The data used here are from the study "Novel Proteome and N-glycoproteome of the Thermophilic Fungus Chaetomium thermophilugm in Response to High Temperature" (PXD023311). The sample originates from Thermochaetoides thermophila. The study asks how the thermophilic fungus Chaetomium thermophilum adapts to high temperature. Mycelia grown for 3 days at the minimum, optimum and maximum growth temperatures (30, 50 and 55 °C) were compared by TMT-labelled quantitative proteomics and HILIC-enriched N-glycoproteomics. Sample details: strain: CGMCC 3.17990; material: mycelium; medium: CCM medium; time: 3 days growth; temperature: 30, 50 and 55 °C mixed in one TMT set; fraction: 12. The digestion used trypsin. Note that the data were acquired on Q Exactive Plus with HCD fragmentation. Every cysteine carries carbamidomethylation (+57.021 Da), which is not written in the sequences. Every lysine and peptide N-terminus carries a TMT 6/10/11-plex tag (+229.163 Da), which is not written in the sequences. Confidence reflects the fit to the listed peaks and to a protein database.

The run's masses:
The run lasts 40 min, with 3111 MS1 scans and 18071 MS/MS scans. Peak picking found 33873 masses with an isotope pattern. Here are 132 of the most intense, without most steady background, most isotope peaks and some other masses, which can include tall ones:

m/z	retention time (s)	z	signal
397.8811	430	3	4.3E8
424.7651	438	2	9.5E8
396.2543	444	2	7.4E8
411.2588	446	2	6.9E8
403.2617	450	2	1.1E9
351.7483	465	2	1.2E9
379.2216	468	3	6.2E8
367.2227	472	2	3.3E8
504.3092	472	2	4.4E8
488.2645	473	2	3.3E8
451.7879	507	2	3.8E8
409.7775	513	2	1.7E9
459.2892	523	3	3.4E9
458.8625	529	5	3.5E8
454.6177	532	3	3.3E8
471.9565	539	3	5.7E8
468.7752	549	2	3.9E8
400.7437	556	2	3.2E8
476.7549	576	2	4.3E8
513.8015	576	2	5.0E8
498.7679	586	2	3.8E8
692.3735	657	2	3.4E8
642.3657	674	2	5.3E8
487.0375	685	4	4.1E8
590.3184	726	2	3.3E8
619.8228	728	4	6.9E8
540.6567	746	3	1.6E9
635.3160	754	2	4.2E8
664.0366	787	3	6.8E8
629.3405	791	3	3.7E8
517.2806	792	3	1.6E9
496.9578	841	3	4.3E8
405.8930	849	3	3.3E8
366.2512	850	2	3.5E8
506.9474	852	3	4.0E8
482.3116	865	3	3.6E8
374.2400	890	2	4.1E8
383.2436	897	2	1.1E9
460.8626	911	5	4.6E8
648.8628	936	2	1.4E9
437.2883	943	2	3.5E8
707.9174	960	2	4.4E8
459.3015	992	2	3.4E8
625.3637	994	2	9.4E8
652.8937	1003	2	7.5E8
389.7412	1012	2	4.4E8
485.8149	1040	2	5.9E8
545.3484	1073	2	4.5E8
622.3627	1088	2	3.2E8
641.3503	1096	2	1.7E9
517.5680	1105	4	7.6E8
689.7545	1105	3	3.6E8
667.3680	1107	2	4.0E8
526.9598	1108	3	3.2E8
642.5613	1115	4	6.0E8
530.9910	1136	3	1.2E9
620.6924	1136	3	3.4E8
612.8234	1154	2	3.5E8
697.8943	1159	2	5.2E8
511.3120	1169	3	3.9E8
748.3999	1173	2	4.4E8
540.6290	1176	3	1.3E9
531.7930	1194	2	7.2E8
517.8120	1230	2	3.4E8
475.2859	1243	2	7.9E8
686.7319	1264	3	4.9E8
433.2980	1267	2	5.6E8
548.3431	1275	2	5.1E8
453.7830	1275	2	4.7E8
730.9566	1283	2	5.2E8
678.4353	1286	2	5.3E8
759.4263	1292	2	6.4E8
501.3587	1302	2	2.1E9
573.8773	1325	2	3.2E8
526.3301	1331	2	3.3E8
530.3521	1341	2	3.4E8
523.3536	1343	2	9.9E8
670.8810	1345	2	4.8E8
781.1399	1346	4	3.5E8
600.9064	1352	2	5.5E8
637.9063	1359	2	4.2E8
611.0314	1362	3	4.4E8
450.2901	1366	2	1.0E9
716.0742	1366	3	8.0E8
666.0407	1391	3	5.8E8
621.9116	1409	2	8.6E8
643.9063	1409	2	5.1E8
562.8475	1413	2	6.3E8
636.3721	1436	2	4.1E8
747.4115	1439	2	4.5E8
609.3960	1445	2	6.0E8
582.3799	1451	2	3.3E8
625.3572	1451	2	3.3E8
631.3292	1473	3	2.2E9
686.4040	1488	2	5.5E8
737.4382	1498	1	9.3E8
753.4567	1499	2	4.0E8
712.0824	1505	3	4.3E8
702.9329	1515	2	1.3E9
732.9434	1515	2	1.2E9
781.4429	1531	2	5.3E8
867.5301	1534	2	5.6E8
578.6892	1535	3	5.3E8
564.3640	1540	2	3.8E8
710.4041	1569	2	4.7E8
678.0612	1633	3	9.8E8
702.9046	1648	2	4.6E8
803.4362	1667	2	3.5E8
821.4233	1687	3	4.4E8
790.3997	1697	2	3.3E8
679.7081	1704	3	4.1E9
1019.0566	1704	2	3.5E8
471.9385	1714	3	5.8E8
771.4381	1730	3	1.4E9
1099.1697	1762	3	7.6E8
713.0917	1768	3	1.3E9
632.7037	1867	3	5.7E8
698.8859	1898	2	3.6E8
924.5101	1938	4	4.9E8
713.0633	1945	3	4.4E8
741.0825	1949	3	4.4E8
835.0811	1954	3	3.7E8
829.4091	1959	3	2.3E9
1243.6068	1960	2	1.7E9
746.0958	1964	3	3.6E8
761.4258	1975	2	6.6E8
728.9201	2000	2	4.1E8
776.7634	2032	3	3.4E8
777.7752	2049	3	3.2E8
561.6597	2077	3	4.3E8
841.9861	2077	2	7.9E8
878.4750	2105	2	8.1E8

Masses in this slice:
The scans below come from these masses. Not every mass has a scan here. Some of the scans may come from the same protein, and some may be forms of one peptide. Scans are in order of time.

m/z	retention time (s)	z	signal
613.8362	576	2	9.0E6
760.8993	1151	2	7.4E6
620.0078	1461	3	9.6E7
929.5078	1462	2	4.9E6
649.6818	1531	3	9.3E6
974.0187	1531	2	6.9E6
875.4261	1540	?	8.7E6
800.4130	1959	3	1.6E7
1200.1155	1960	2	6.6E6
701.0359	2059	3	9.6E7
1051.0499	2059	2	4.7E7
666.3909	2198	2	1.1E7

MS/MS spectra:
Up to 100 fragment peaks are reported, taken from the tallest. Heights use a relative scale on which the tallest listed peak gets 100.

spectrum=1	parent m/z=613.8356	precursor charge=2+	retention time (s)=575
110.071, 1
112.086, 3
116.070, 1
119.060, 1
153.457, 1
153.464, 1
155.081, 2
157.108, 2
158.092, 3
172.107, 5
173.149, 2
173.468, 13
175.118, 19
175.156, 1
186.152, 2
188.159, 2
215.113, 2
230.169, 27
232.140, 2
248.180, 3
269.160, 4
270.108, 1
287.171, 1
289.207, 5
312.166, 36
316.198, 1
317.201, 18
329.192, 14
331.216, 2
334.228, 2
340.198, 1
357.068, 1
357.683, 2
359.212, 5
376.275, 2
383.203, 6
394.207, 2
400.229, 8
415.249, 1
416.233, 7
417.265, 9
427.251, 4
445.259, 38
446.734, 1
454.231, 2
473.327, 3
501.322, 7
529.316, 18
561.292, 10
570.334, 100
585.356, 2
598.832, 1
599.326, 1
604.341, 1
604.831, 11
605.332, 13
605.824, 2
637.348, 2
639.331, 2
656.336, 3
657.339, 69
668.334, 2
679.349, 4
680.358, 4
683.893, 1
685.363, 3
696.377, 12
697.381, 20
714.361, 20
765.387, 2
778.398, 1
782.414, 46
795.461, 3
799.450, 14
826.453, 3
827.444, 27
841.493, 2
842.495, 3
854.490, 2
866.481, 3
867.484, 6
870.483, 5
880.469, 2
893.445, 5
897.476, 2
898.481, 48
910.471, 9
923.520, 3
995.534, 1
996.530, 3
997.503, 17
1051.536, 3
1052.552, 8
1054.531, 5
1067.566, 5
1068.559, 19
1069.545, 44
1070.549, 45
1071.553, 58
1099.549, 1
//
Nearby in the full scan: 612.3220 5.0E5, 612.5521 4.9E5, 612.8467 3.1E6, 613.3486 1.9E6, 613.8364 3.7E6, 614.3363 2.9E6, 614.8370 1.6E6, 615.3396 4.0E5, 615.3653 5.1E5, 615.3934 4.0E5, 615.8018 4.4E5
Match: SQPDGIAPGR
Estimated confidence: 99%
Also possible: none
Source protein: Mitochondrial GTPase 2-like protein (CTHT_0030040, G0S8I8, Chaetomium thermophilum)
Peak identities: 570.334 [y(6)] | 657.339 [b(4)] | 898.481 [b(7)] | 782.414 [y(8)] | 445.259 [b(2)] | 312.166 [y(3)-NH3] | 230.169 [tag ion] | 827.444 [b(6)] | 714.361 [b(5)] | 175.118 [y(1)] | 317.201 [b(1)] | 329.192 [y(3)] | 799.450 [a(6)] | 605.332 [parent-H2O++ isotope] | 604.831 [parent-H2O++] | 910.471 [y(9)] | 417.265 [a(2)] | 1052.552 [b(9)] | 400.229 [y(4)] | 383.203 [y(4)-NH3] | 289.207 [a(1)] | 893.445 [y(9)-NH3] | 870.483 [a(7)] | 427.251 [b(2)-H2O] | 158.092 [y(1)-NH3] | 112.086 [immonium R-NH3] | 685.363 [y(7)] | 155.081 [int PG] | 765.387 [y(8)-NH3] | 215.113 [y(2)-NH3] | 157.108 [y(1)-H2O] | 454.231 [int PDGIA] | 880.469 [b(7)-H2O] | 232.140 [y(2)] | 668.334 [y(7)-NH3] | 639.331 [b(4)-H2O] | 446.734 [y(9)-H2O++] | 270.108 [int PDG] | 995.534 [b(8)]
Likely also present: EGIPPAQQR, charge 2, m/z 612.85; its peaks: 416.233 [b(2)] | 529.316 [b(3)] | 599.326 [y(5)] | 696.377 [y(6)] | 866.481 [y(8)]

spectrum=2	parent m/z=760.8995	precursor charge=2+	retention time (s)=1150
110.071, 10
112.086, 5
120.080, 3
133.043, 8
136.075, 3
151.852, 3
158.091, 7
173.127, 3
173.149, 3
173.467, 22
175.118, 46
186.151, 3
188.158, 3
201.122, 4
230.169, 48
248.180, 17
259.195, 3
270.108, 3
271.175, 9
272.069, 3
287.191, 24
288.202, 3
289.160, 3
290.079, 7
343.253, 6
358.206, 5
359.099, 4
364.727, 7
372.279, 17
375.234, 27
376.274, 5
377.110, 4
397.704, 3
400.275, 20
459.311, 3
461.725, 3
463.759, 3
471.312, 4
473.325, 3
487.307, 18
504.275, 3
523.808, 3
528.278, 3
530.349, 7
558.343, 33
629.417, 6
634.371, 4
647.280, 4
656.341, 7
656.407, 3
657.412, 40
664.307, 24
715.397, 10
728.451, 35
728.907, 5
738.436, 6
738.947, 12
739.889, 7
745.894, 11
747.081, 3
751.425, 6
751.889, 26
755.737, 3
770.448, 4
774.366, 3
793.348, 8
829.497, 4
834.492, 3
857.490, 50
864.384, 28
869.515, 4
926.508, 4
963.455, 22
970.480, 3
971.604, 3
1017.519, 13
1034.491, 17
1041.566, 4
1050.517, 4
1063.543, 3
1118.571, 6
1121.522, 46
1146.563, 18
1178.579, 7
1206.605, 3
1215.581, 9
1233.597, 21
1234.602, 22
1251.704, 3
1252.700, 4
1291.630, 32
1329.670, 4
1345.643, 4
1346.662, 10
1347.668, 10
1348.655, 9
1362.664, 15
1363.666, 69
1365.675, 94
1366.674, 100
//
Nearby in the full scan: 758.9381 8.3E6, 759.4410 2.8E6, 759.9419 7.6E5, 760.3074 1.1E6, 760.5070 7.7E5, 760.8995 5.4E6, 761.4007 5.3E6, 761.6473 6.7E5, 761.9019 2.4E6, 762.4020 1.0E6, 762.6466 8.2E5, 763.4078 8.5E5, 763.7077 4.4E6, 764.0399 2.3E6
Match: GLSAVAQ(deam)CESLR
Estimated confidence: 99%
Also possible: none
Source protein: 40S ribosomal protein S3 (CTHT_0026360, G0S6I7, Chaetomium thermophilum)
Peak identities: 857.490 [b(7)] | 230.169 [tag ion] | 1121.522 [y(10)] | 175.118 [y(1)] | 657.412 [b(5)] | 728.451 [b(6)] | 558.343 [b(4)] | 864.384 [y(7)] | 375.234 [y(3)] | 751.889 [parent-H2O++] | 664.307 [y(5)] | 287.191 [b(1)] | 1234.602 [y(11)] | 963.455 [y(8)] | 1233.597 [b(10)] | 400.275 [b(2)] | 487.307 [b(3)] | 1146.563 [b(9)] | 1034.491 [y(9)] | 372.279 [a(2)] | 1017.519 [b(8)] | 1215.581 [b(10)-H2O] | 271.175 [y(2)-NH3] | 133.043 [immonium C(cam)] | 793.348 [y(6)] | 290.079 [int Q(deam)C] | 158.091 [y(1)-NH3] | 530.349 [a(4)] | 1118.571 [a(9)] | 629.417 [a(5)] | 358.206 [y(3)-NH3] | 112.086 [immonium R-NH3] | 201.122 [int LS] | 359.099 [int CES-H2O] | 377.110 [int CES] | 829.497 [a(7)] | 647.280 [y(5)-NH3] | 459.311 [a(3)] | 259.195 [a(1)] | 173.127 [int LS-CO] | 288.202 [y(2)] | 504.275 [y(4)]

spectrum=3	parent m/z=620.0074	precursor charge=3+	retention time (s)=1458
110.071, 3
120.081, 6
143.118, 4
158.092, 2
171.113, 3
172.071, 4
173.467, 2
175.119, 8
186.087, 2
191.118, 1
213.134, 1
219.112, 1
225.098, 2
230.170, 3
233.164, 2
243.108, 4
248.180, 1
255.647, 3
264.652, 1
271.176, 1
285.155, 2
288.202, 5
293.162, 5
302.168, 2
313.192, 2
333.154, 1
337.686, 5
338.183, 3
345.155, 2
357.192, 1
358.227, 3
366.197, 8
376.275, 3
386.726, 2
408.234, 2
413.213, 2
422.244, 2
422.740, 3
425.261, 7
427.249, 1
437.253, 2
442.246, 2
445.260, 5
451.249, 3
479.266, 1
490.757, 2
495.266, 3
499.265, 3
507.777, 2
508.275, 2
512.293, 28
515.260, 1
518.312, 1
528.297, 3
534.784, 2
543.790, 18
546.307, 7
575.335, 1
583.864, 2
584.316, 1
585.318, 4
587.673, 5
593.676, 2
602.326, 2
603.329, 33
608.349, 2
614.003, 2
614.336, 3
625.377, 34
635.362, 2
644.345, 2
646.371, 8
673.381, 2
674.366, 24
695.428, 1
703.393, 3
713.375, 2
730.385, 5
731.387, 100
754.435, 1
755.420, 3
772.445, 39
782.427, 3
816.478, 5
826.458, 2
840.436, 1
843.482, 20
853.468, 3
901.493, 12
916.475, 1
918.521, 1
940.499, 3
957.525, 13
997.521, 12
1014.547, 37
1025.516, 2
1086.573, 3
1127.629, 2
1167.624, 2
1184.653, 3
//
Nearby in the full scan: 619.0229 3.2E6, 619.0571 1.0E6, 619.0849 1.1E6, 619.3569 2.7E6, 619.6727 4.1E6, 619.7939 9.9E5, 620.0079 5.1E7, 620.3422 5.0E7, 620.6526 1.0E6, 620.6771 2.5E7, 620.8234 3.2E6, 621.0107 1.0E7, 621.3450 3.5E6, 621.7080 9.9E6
Match: GASTGAGLGNAFLSHIR
Estimated confidence: 99%
Also possible: none
Source protein: Obg-like ATPase 1 (CTHT_0053310, G0SDX2, Chaetomium thermophilum)
Peak identities: 731.387 [b(7)] | 772.445 [y(6)] | 1014.547 [y(9)] | 625.377 [y(5)] | 603.329 [b(5)] | 512.293 [y(4)] | 674.366 [b(6)] | 843.482 [y(7)] | 957.525 [y(8)] | 901.493 [b(9)] | 997.521 [b(10)-H2O] | 175.119 [y(1)] | 646.371 [a(6)] | 425.261 [y(3)] | 546.307 [b(4)] | 120.081 [immonium F] | 288.202 [y(2)] | 445.260 [b(3)] | 172.071 [int GN] | 243.108 [int GNA] | 585.318 [b(5)-H2O] | 143.118 [int GL-CO] | 703.393 [a(7)] | 1086.573 [b(11)] | 171.113 [int GL] | 1184.653 [y(11)] | 358.227 [b(2)] | 528.297 [b(4)-H2O] | 755.420 [y(6)-NH3] | 338.183 [int LSH] | 499.265 [y(9)-NH3++] | 110.071 [immonium H] | 940.499 [y(8)-NH3] | 614.336 [parent-NH3+++] | 230.170 [tag ion] | 495.266 [y(4)-NH3] | 508.275 [y(9)++ isotope] | 186.087 [int NA] | 507.777 [y(9)++] | 386.726 [y(6)++] | 408.234 [y(3)-NH3] | 1127.629 [y(10)] | 225.098 [int SH] | 422.244 [y(7)++] | 158.092 [y(1)-NH3] | 608.349 [y(5)-NH3] | 1167.624 [y(11)-NH3] | 313.192 [y(5)++] | 713.375 [b(7)-H2O] | 285.155 [int LGN] | 826.458 [b(8)-H2O] | 614.003 [parent-H2O+++] | 518.312 [a(4)] | 754.435 [y(6)-H2O] | 427.249 [b(3)-H2O] | 191.118 [int AF-CO] | 271.176 [y(2)-NH3] | 213.134 [y(3)++] | 575.335 [a(5)] | 584.316 [y(11)-NH3++] | 333.154 [int NAF] | 219.112 [int AF] | 479.266 [y(8)++]

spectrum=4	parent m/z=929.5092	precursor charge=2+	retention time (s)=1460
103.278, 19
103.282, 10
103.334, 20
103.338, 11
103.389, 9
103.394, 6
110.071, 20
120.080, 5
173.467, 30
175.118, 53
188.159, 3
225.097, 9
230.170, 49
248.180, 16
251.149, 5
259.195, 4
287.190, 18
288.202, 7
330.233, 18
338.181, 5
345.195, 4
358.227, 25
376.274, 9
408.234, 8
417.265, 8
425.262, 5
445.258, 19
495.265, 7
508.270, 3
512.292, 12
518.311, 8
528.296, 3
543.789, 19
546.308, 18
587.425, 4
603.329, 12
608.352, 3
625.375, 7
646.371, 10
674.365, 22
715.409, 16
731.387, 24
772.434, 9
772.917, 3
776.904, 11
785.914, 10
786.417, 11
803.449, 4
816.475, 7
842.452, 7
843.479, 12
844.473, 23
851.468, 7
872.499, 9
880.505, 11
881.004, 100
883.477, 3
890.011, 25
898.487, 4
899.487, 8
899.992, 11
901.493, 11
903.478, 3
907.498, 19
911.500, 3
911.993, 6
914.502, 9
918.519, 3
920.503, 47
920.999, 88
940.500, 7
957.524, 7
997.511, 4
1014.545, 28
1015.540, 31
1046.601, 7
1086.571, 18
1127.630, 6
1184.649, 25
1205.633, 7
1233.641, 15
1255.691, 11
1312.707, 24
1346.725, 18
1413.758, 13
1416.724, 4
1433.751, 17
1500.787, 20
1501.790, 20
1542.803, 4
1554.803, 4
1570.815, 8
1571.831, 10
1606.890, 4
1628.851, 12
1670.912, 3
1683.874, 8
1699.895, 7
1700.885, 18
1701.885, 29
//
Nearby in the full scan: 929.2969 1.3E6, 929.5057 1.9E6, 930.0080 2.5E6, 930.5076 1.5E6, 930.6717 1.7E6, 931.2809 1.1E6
Same neutral mass as scan 3, at another charge and at about the same time. Recurring here: that scan's y(3), y(4), y(5), y(7), y(8), y(9), y(10) and y(11).
Match: GASTGAGLGNAFLSHIR
Estimated confidence: 99%
Also possible: none
Source protein: Obg-like ATPase 1 (CTHT_0053310, G0SDX2, Chaetomium thermophilum)
Peak identities: 920.999 [parent-NH3++] | 175.118 [y(1)] | 230.170 [tag ion] | 920.503 [parent-H2O++] | 1015.540 [b(10)] | 1014.545 [y(9)] | 1184.649 [y(11)] | 358.227 [b(2)] | 731.387 [b(7)] | 1312.707 [y(13)] | 844.473 [b(8)] | 674.365 [b(6)] | 1501.790 [y(15) isotope] | 110.071 [immonium H] | 1500.787 [y(15)] | 445.258 [b(3)] | 1346.725 [b(13)] | 1086.571 [b(11)] | 546.308 [b(4)] | 287.190 [b(1)] | 330.233 [a(2)] | 1433.751 [b(14)] | 1233.641 [b(12)] | 1413.758 [y(14)] | 603.329 [b(5)] | 512.292 [y(4)] | 843.479 [y(7)] | 901.493 [b(9)] | 786.417 [y(16)++] | 1255.691 [y(12)] | 776.904 [b(15)-H2O++] | 1571.831 [y(16)] | 785.914 [b(15)++] | 646.371 [a(6)] | 225.097 [int SH] | 408.234 [y(3)-NH3] | 518.311 [a(4)] | 417.265 [a(3)] | 1570.815 [b(15)] | 625.375 [y(5)] | 842.452 [b(16)++] | 288.202 [y(2)] | 816.475 [a(8)] | 940.500 [y(8)-NH3] | 957.524 [y(8)] | 495.265 [y(4)-NH3] | 1127.630 [y(10)] | 425.262 [y(3)] | 338.181 [int LSH] | 251.149 [int HI] | 120.080 [immonium F] | 1554.803 [y(16)-NH3] | 259.195 [a(1)] | 1416.724 [b(14)-NH3] | 528.296 [b(4)-H2O] | 883.477 [b(9)-H2O] | 608.352 [y(5)-NH3]

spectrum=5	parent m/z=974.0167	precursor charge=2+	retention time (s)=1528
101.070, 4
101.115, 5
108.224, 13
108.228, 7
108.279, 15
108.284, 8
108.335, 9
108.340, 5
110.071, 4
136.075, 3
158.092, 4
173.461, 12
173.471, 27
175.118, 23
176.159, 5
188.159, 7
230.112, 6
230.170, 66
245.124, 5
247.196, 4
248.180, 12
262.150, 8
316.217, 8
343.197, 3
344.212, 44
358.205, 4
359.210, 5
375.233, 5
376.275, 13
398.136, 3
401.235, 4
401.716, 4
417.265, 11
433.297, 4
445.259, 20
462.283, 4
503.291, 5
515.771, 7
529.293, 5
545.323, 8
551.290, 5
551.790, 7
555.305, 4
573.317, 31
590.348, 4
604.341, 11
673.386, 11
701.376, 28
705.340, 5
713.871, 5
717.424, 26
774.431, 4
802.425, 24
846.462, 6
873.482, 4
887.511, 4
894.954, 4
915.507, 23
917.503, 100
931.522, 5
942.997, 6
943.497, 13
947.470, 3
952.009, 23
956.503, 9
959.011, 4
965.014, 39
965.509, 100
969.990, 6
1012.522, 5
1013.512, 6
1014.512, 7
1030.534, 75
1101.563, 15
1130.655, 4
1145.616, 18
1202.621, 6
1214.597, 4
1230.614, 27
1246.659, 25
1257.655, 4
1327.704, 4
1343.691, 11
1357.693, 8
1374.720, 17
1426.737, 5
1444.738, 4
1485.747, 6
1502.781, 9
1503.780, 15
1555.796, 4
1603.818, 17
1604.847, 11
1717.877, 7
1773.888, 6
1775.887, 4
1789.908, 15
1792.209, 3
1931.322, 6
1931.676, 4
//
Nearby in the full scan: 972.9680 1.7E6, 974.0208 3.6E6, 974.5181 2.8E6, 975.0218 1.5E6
Match: NTQQTLDAELTQISR
Estimated confidence: 99%
Also possible: none
Source protein: V-type proton ATPase subunit a (CTHT_0006730, G0RYH7, Chaetomium thermophilum)
Peak identities: 965.509 [parent-NH3++] | 917.503 [y(8)] | 1030.534 [b(7)] | 230.170 [tag ion] | 344.212 [b(1)] | 965.014 [parent-H2O++] | 573.317 [b(3)] | 701.376 [b(4)] | 1230.614 [b(9)] | 717.424 [y(6)] | 1246.659 [y(11)] | 802.425 [b(5)] | 915.507 [b(6)] | 175.118 [y(1)] | 445.259 [b(2)] | 1145.616 [y(10)] | 1603.818 [y(14)] | 1374.720 [y(12)] | 1101.563 [b(8)] | 1503.780 [y(13) isotope] | 1343.691 [b(10)] | 604.341 [y(5)] | 417.265 [a(2)] | 1502.781 [y(13)] | 545.323 [a(3)] | 316.217 [a(1)] | 262.150 [y(2)] | 1357.693 [y(12)-NH3] | 1014.512 [y(9)-H2O] | 846.462 [y(7)] | 1013.512 [b(7)-NH3] | 230.112 [int TQ] | 1485.747 [y(13)-NH3] | 1202.621 [a(9)] | 1012.522 [b(7)-H2O] | 375.233 [y(3)] | 1426.737 [b(11)-H2O] | 245.124 [y(2)-NH3] | 503.291 [y(4)] | 887.511 [a(6)] | 774.431 [a(5)] | 158.092 [y(1)-NH3] | 555.305 [b(3)-H2O] | 1444.738 [b(11)] | 358.205 [y(3)-NH3] | 101.070 [immonium Q] | 343.197 [int QTL]

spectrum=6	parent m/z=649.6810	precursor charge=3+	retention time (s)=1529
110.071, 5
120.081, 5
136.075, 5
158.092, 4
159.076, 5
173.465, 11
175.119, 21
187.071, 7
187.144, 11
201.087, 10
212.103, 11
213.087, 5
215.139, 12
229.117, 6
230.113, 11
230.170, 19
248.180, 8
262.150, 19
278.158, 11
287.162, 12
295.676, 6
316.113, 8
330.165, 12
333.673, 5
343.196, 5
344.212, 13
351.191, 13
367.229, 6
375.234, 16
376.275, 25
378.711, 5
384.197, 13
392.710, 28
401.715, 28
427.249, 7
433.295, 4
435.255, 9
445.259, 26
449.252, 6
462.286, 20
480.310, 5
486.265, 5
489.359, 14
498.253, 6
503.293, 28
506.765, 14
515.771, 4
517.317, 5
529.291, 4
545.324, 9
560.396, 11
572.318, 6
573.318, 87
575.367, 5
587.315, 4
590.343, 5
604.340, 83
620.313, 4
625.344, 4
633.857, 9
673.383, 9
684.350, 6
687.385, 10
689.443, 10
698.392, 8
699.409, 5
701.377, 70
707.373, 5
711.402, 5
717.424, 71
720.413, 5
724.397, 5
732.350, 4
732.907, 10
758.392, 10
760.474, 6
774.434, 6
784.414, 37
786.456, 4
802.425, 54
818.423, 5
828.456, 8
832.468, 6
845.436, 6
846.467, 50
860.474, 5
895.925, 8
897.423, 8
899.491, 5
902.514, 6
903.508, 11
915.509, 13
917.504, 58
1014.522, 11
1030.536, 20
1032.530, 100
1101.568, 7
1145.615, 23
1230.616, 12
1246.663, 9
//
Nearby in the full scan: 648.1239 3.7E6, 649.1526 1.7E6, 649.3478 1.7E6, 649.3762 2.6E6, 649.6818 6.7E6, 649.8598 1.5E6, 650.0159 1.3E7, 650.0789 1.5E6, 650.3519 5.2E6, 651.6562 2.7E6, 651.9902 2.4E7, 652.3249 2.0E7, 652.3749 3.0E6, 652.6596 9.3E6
The same neutral mass as scan 5, at another charge and at about the same time. Shared peaks include that scan's y(3), y(4), y(5), y(6), y(7), y(8), y(10) and y(11).
Match: NTQQTLDAELTQISR
Estimated confidence: 99%
Also possible: none
Source protein: V-type proton ATPase subunit a (CTHT_0006730, G0RYH7, Chaetomium thermophilum)
Peak identities: 1032.530 [y(9)] | 573.318 [b(3)] | 604.340 [y(5)] | 717.424 [y(6)] | 701.377 [b(4)] | 917.504 [y(8)] | 802.425 [b(5)] | 846.467 [y(7)] | 784.414 [b(5)-H2O] | 503.293 [y(4)] | 445.259 [b(2)] | 1145.615 [y(10)] | 175.119 [y(1)] | 1030.536 [b(7)] | 230.170 [tag ion] | 262.150 [y(2)] | 375.234 [y(3)] | 344.212 [b(1)] | 915.509 [b(6)] | 1230.616 [b(9)] | 330.165 [int TLD] | 215.139 [int TL] | 187.144 [int TL-CO] | 1014.522 [y(9)-H2O] | 212.103 [int TQ-H2O] | 230.113 [int TQ] | 201.087 [int AE] | 1246.663 [y(11)] | 673.383 [a(4)] | 545.324 [a(3)] | 316.113 [int DAE] | 828.456 [y(7)-H2O] | 1101.568 [b(8)] | 187.071 [int DA] | 427.249 [b(2)-H2O] | 229.117 [int LD] | 774.434 [a(5)] | 684.350 [b(4)-NH3] | 486.265 [y(4)-NH3] | 159.076 [int DA-CO] | 699.409 [y(6)-H2O] | 343.196 [int QTL] | 899.491 [y(8)-H2O] | 158.092 [y(1)-NH3] | 587.315 [y(5)-NH3]

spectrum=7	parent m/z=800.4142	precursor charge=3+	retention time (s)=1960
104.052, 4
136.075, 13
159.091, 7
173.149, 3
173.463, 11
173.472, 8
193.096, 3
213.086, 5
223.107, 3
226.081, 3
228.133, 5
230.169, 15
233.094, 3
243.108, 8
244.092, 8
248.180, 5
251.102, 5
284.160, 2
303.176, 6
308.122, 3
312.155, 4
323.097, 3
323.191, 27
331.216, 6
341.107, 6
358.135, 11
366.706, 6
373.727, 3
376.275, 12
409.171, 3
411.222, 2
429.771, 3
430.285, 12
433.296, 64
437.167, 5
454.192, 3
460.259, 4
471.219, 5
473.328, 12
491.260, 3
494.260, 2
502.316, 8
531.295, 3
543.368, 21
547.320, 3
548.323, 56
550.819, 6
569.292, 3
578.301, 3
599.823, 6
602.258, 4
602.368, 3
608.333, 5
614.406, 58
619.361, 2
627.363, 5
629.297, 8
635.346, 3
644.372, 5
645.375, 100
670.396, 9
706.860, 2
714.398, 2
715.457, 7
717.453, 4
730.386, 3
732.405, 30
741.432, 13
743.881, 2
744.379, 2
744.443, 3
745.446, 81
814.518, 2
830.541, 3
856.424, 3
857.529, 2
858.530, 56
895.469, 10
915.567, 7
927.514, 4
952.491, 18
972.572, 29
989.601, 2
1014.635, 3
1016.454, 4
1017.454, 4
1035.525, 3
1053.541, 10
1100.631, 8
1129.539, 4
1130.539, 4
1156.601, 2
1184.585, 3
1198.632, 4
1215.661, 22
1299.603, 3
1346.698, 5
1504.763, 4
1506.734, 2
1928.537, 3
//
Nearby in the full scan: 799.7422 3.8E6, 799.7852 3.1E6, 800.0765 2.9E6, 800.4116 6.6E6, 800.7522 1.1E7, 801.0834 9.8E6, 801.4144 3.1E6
Match: TVLAMLNQDMTGYSPN(deam)GK
Estimated confidence: 99%
Also possible: none
Source protein: Peptide hydrolase (CTHT_0046490, G0S9N1, Chaetomium thermophilum)
Peak identities: 645.375 [y(4)] | 745.446 [b(5)] | 433.296 [y(2)] | 614.406 [b(4)] | 858.530 [b(6)] | 548.323 [y(3)] | 732.405 [y(5)] | 972.572 [b(7)] | 323.191 [y(4)++] | 1215.661 [b(9)] | 543.368 [b(3)] | 952.491 [y(7)] | 230.169 [tag ion] | 136.075 [immonium Y] | 376.275 [y(1)] | 430.285 [b(2)] | 358.135 [int NQD] | 895.469 [y(6)] | 1053.541 [y(8)] | 243.108 [int NQ] | 244.092 [int QD] | 1100.631 [b(8)] | 366.706 [y(5)++] | 331.216 [b(1)] | 627.363 [y(4)-H2O] | 213.086 [int PN(deam)] | 228.133 [int LN] | 1346.698 [b(10)] | 471.219 [int LNQD] | 251.102 [int YS] | 104.052 [immonium M] | 1198.632 [b(9)-NH3] | 717.453 [a(5)] | 1504.763 [b(12)] | 409.171 [int TGYS] | 233.094 [int MT] | 1184.585 [y(9)] | 1299.603 [y(10)] | 1035.525 [y(8)-H2O] | 308.122 [int GYS] | 531.295 [y(3)-NH3] | 223.107 [int YS-CO] | 714.398 [y(5)-H2O]

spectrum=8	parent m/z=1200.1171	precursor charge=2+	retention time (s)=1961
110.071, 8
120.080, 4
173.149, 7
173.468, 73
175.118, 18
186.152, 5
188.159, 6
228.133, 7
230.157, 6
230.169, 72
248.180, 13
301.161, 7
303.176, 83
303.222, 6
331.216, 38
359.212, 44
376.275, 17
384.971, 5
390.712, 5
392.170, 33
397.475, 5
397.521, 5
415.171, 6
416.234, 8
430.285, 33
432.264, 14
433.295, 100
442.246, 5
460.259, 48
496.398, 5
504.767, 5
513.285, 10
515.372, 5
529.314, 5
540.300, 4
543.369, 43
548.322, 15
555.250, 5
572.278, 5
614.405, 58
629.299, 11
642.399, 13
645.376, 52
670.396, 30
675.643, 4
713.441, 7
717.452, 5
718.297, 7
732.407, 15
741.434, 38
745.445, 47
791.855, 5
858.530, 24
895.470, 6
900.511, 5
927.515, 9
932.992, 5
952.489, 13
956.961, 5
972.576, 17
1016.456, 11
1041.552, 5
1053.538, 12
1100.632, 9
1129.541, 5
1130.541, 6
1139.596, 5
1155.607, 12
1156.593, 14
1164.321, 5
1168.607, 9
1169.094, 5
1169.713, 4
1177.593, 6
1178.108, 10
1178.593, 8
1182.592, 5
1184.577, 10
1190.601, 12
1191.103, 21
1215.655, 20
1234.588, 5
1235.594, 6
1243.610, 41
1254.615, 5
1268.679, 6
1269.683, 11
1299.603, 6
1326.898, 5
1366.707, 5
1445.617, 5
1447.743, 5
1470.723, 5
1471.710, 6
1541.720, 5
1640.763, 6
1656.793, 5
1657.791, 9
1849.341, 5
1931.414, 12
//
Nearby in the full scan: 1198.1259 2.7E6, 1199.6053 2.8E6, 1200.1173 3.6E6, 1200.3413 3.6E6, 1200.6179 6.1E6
Same neutral mass as scan 7, in a different charge state and at about the same time. The peaks in common include scan 7's y(3), y(4), y(5), y(6), y(7), y(8), y(9) and y(10).
Match: TVLAMLNQDMTGYSPN(deam)GK
Estimated confidence: 99%
Also possible: none
Source protein: Peptide hydrolase (CTHT_0046490, G0S9N1, Chaetomium thermophilum)
Peak identities: 433.295 [y(2)] | 230.169 [tag ion] | 614.405 [b(4)] | 645.376 [y(4)] | 745.445 [b(5)] | 543.369 [b(3)] | 331.216 [b(1)] | 430.285 [b(2)] | 858.530 [b(6)] | 1191.103 [parent-H2O++] | 1215.655 [b(9)] | 972.576 [b(7)] | 376.275 [y(1)] | 548.322 [y(3)] | 732.407 [y(5)] | 952.489 [y(7)] | 1053.538 [y(8)] | 1184.577 [y(9)] | 1100.632 [b(8)] | 303.222 [a(1)] | 895.470 [y(6)] | 1299.603 [y(10)] | 717.452 [a(5)] | 1447.743 [b(11)] | 515.372 [a(3)]

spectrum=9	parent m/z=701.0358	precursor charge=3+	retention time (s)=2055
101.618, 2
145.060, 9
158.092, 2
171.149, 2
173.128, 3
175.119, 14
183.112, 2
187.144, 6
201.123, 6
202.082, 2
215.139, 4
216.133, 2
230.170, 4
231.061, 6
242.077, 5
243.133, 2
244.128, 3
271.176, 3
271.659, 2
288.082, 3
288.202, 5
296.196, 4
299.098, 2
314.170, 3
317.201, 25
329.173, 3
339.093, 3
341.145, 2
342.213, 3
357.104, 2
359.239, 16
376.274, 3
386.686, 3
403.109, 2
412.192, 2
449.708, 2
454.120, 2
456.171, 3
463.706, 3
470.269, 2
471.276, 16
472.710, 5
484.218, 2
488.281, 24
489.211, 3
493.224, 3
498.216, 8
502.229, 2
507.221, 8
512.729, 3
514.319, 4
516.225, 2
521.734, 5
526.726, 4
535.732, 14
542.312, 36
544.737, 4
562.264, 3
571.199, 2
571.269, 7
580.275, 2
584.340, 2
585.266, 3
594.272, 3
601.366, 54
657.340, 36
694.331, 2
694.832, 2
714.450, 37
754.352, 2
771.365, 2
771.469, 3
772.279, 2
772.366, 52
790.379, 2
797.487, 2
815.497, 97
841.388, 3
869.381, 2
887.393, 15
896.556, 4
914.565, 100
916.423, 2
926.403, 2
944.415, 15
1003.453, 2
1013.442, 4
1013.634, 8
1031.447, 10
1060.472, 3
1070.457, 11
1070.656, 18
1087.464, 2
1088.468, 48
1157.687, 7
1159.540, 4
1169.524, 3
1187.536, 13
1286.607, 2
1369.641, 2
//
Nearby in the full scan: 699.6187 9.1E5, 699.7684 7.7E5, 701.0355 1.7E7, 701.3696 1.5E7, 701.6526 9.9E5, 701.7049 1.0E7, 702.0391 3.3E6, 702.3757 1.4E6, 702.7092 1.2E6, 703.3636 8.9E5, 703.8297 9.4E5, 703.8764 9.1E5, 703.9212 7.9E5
Match: SPGADDN(deam)GSGVVTILEALR
Estimated confidence: 99%
Also possible: none
Source protein: Peptide hydrolase (CTHT_0046490, G0S9N1, Chaetomium thermophilum)
Peak identities: 914.565 [y(8)] | 815.497 [y(7)] | 601.366 [y(5)] | 772.366 [b(6)] | 1088.468 [b(10)] | 714.450 [y(6)] | 657.340 [b(5)] | 542.312 [b(4)] | 317.201 [b(1)] | 488.281 [y(4)] | 1070.656 [y(10)] | 471.276 [b(3)] | 359.239 [y(3)] | 944.415 [b(8)] | 887.393 [b(7)] | 175.119 [y(1)] | 1187.536 [b(11)] | 1070.457 [b(10)-H2O] | 1031.447 [b(9)] | 145.060 [int GS] | 1013.634 [y(9)] | 1157.687 [y(11)] | 231.061 [int DD] | 187.144 [int TI-CO] | 201.123 [int VT] | 288.202 [y(2)] | 230.170 [tag ion] | 514.319 [a(4)] | 1159.540 [a(11)] | 1013.442 [b(9)-H2O] | 896.556 [y(8)-H2O] | 215.139 [int TI] | 456.171 [int PGADD] | 244.128 [int SGV] | 173.128 [int VT-CO] | 1060.472 [a(10)] | 314.170 [int LEA] | 271.176 [y(2)-NH3] | 288.082 [int DN(deam)G] | 1169.524 [b(11)-H2O] | 342.213 [y(3)-NH3] | 183.112 [int VT-H2O] | 341.145 [int PGAD] | 926.403 [b(8)-H2O] | 571.199 [int PGADDN(deam)] | 1286.607 [b(12)] | 584.340 [y(5)-NH3] | 869.381 [b(7)-H2O] | 243.133 [int LE] | 797.487 [y(7)-H2O] | 916.423 [a(8)] | 754.352 [b(6)-H2O] | 470.269 [y(4)-H2O] | 158.092 [y(1)-NH3] | 1003.453 [a(9)] | 1369.641 [b(13)-H2O] | 403.109 [int DDN(deam)G] | 202.082 [int GSG]

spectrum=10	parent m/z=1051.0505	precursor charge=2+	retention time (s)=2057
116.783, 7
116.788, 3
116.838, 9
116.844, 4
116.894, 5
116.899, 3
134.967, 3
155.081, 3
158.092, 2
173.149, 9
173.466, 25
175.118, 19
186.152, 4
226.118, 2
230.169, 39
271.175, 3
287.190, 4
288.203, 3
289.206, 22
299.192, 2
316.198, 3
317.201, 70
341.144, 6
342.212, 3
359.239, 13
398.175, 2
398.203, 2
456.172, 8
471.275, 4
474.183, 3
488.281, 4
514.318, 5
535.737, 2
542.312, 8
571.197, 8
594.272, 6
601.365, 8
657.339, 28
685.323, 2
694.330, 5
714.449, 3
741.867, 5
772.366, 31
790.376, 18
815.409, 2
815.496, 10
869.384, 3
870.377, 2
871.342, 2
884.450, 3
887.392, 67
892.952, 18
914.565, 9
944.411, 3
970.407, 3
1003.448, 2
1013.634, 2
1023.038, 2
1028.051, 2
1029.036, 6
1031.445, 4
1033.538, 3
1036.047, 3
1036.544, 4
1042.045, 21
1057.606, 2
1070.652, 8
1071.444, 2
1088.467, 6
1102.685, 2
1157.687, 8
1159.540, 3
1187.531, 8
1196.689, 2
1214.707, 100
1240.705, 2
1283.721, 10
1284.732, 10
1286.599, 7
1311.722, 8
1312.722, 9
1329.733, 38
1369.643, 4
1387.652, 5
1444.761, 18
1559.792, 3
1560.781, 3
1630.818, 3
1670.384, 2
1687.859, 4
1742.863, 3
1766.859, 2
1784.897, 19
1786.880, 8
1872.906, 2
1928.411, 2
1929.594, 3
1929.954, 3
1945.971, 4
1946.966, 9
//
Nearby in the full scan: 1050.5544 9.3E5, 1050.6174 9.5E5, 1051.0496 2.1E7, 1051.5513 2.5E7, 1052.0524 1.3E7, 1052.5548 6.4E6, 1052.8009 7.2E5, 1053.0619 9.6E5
The same neutral mass as scan 9, in a different charge state and at about the same time. Recurring here: that scan's y(4), y(5), y(6), y(7), y(8), y(9), y(10) and y(11).
Match: SPGADDN(deam)GSGVVTILEALR
Estimated confidence: 99%
Also possible: none
Source protein: Peptide hydrolase (CTHT_0046490, G0S9N1, Chaetomium thermophilum)
Peak identities: 1214.707 [y(12)] | 317.201 [b(1)] | 887.392 [b(7)] | 230.169 [tag ion] | 1329.733 [y(13)] | 772.366 [b(6)] | 657.339 [b(5)] | 289.206 [a(1)] | 1042.045 [parent-H2O++] | 175.118 [y(1)] | 1784.897 [y(18)] | 892.952 [y(18)++] | 1444.761 [y(14)] | 359.239 [y(3)] | 815.496 [y(7)] | 914.565 [y(8)] | 1312.722 [y(13)-H2O isotope] | 1311.722 [y(13)-H2O] | 542.312 [b(4)] | 601.365 [y(5)] | 571.197 [int PGADDN(deam)] | 1070.652 [y(10)] | 1157.687 [y(11)] | 456.172 [int PGADD] | 1187.531 [b(11)] | 1286.599 [b(12)] | 341.144 [int PGAD] | 1088.467 [b(10)] | 514.318 [a(4)] | 1387.652 [b(13)] | 1369.643 [b(13)-H2O] | 1031.445 [b(9)] | 488.281 [y(4)] | 1687.859 [y(17)] | 471.275 [b(3)] | 271.175 [y(2)-NH3] | 342.212 [y(3)-NH3] | 944.411 [b(8)] | 1159.540 [a(11)] | 714.449 [y(6)] | 1559.792 [y(15)] | 155.081 [int PG] | 1742.863 [b(16)] | 869.384 [b(7)-H2O] | 288.203 [y(2)] | 1630.818 [y(16)] | 226.118 [int PGA] | 1071.444 [b(10)-NH3] | 1013.634 [y(9)] | 1196.689 [y(12)-H2O] | 1003.448 [a(9)] | 158.092 [y(1)-NH3]

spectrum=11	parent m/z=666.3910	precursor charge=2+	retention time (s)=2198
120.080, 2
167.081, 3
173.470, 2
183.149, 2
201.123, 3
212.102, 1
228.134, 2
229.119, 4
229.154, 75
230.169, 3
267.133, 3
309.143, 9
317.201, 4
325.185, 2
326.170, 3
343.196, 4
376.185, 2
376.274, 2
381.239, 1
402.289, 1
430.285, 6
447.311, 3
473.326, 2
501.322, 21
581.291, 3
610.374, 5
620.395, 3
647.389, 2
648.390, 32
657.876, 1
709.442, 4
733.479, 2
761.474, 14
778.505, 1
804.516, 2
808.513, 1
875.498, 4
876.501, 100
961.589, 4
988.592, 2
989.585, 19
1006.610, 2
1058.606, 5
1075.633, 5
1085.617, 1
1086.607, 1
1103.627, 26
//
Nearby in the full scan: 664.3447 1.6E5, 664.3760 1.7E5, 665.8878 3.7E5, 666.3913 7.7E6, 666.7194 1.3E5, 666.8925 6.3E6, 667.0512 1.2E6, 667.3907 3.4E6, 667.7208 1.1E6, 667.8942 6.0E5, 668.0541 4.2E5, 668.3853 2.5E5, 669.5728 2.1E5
Match: SLAFLDINPL
Estimated confidence: 99%
Also possible: none
Source protein: Adenosine 5'-monophosphoramidase HNT1 (CTHT_0017560, G0S2K6, Chaetomium thermophilum)
Peak identities: 876.501 [b(6)] | 229.154 [y(2)] | 648.390 [b(4)] | 1103.627 [b(8)] | 501.322 [b(3)] | 989.585 [b(7)] | 761.474 [b(5)] | 430.285 [b(2)] | 1075.633 [a(8)] | 343.196 [y(3)] | 229.119 [int LD] | 961.589 [a(7)] | 317.201 [b(1)] | 201.123 [int LD-CO] | 326.170 [y(3)-NH3] | 230.169 [tag ion] | 620.395 [a(4)] | 120.080 [immonium F] | 228.134 [int IN] | 733.479 [a(5)] | 376.185 [int FLD] | 325.185 [y(3)-H2O] | 473.326 [a(3)] | 1086.607 [b(8)-NH3] | 402.289 [a(2)] | 212.102 [int NP] | 1085.617 [b(8)-H2O] | 657.876 [parent-NH3++]

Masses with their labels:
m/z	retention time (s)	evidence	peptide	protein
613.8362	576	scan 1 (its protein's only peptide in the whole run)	SQPDGIAPGR	Mitochondrial GTPase 2-like protein (G0S8I8) (rests on one peptide)
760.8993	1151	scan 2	GLSAVAQ(deam)CESLR	40S ribosomal protein S3 (G0S6I7)
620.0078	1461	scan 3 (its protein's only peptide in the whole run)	GASTGAGLGNAFLSHIR	Obg-like ATPase 1 (G0SDX2) (rests on one peptide)
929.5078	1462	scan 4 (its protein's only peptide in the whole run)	GASTGAGLGNAFLSHIR	Obg-like ATPase 1 (G0SDX2) (rests on one peptide)
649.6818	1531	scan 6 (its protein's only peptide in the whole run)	NTQQTLDAELTQISR	V-type proton ATPase subunit a (G0RYH7) (rests on one peptide)
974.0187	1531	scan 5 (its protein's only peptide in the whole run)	NTQQTLDAELTQISR	V-type proton ATPase subunit a (G0RYH7) (rests on one peptide)
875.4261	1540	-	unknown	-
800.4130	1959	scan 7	TVLAMLNQDMTGYSPN(deam)GK	Peptide hydrolase (G0S9N1)
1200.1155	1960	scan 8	TVLAMLNQDMTGYSPN(deam)GK	Peptide hydrolase (G0S9N1)
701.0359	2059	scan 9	SPGADDN(deam)GSGVVTILEALR	Peptide hydrolase (G0S9N1)
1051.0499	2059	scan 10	SPGADDN(deam)GSGVVTILEALR	Peptide hydrolase (G0S9N1)
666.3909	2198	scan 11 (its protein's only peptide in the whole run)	SLAFLDINPL	Adenosine 5'-monophosphoramidase HNT1 (G0S2K6) (rests on one peptide)

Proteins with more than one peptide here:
- Scans 7, 8, 9 and 10: 2 peptides of Peptide hydrolase (CTHT_0046490, G0S9N1, Chaetomium thermophilum). These scans cover residues 202-220 and 261-278 of its 374 residues.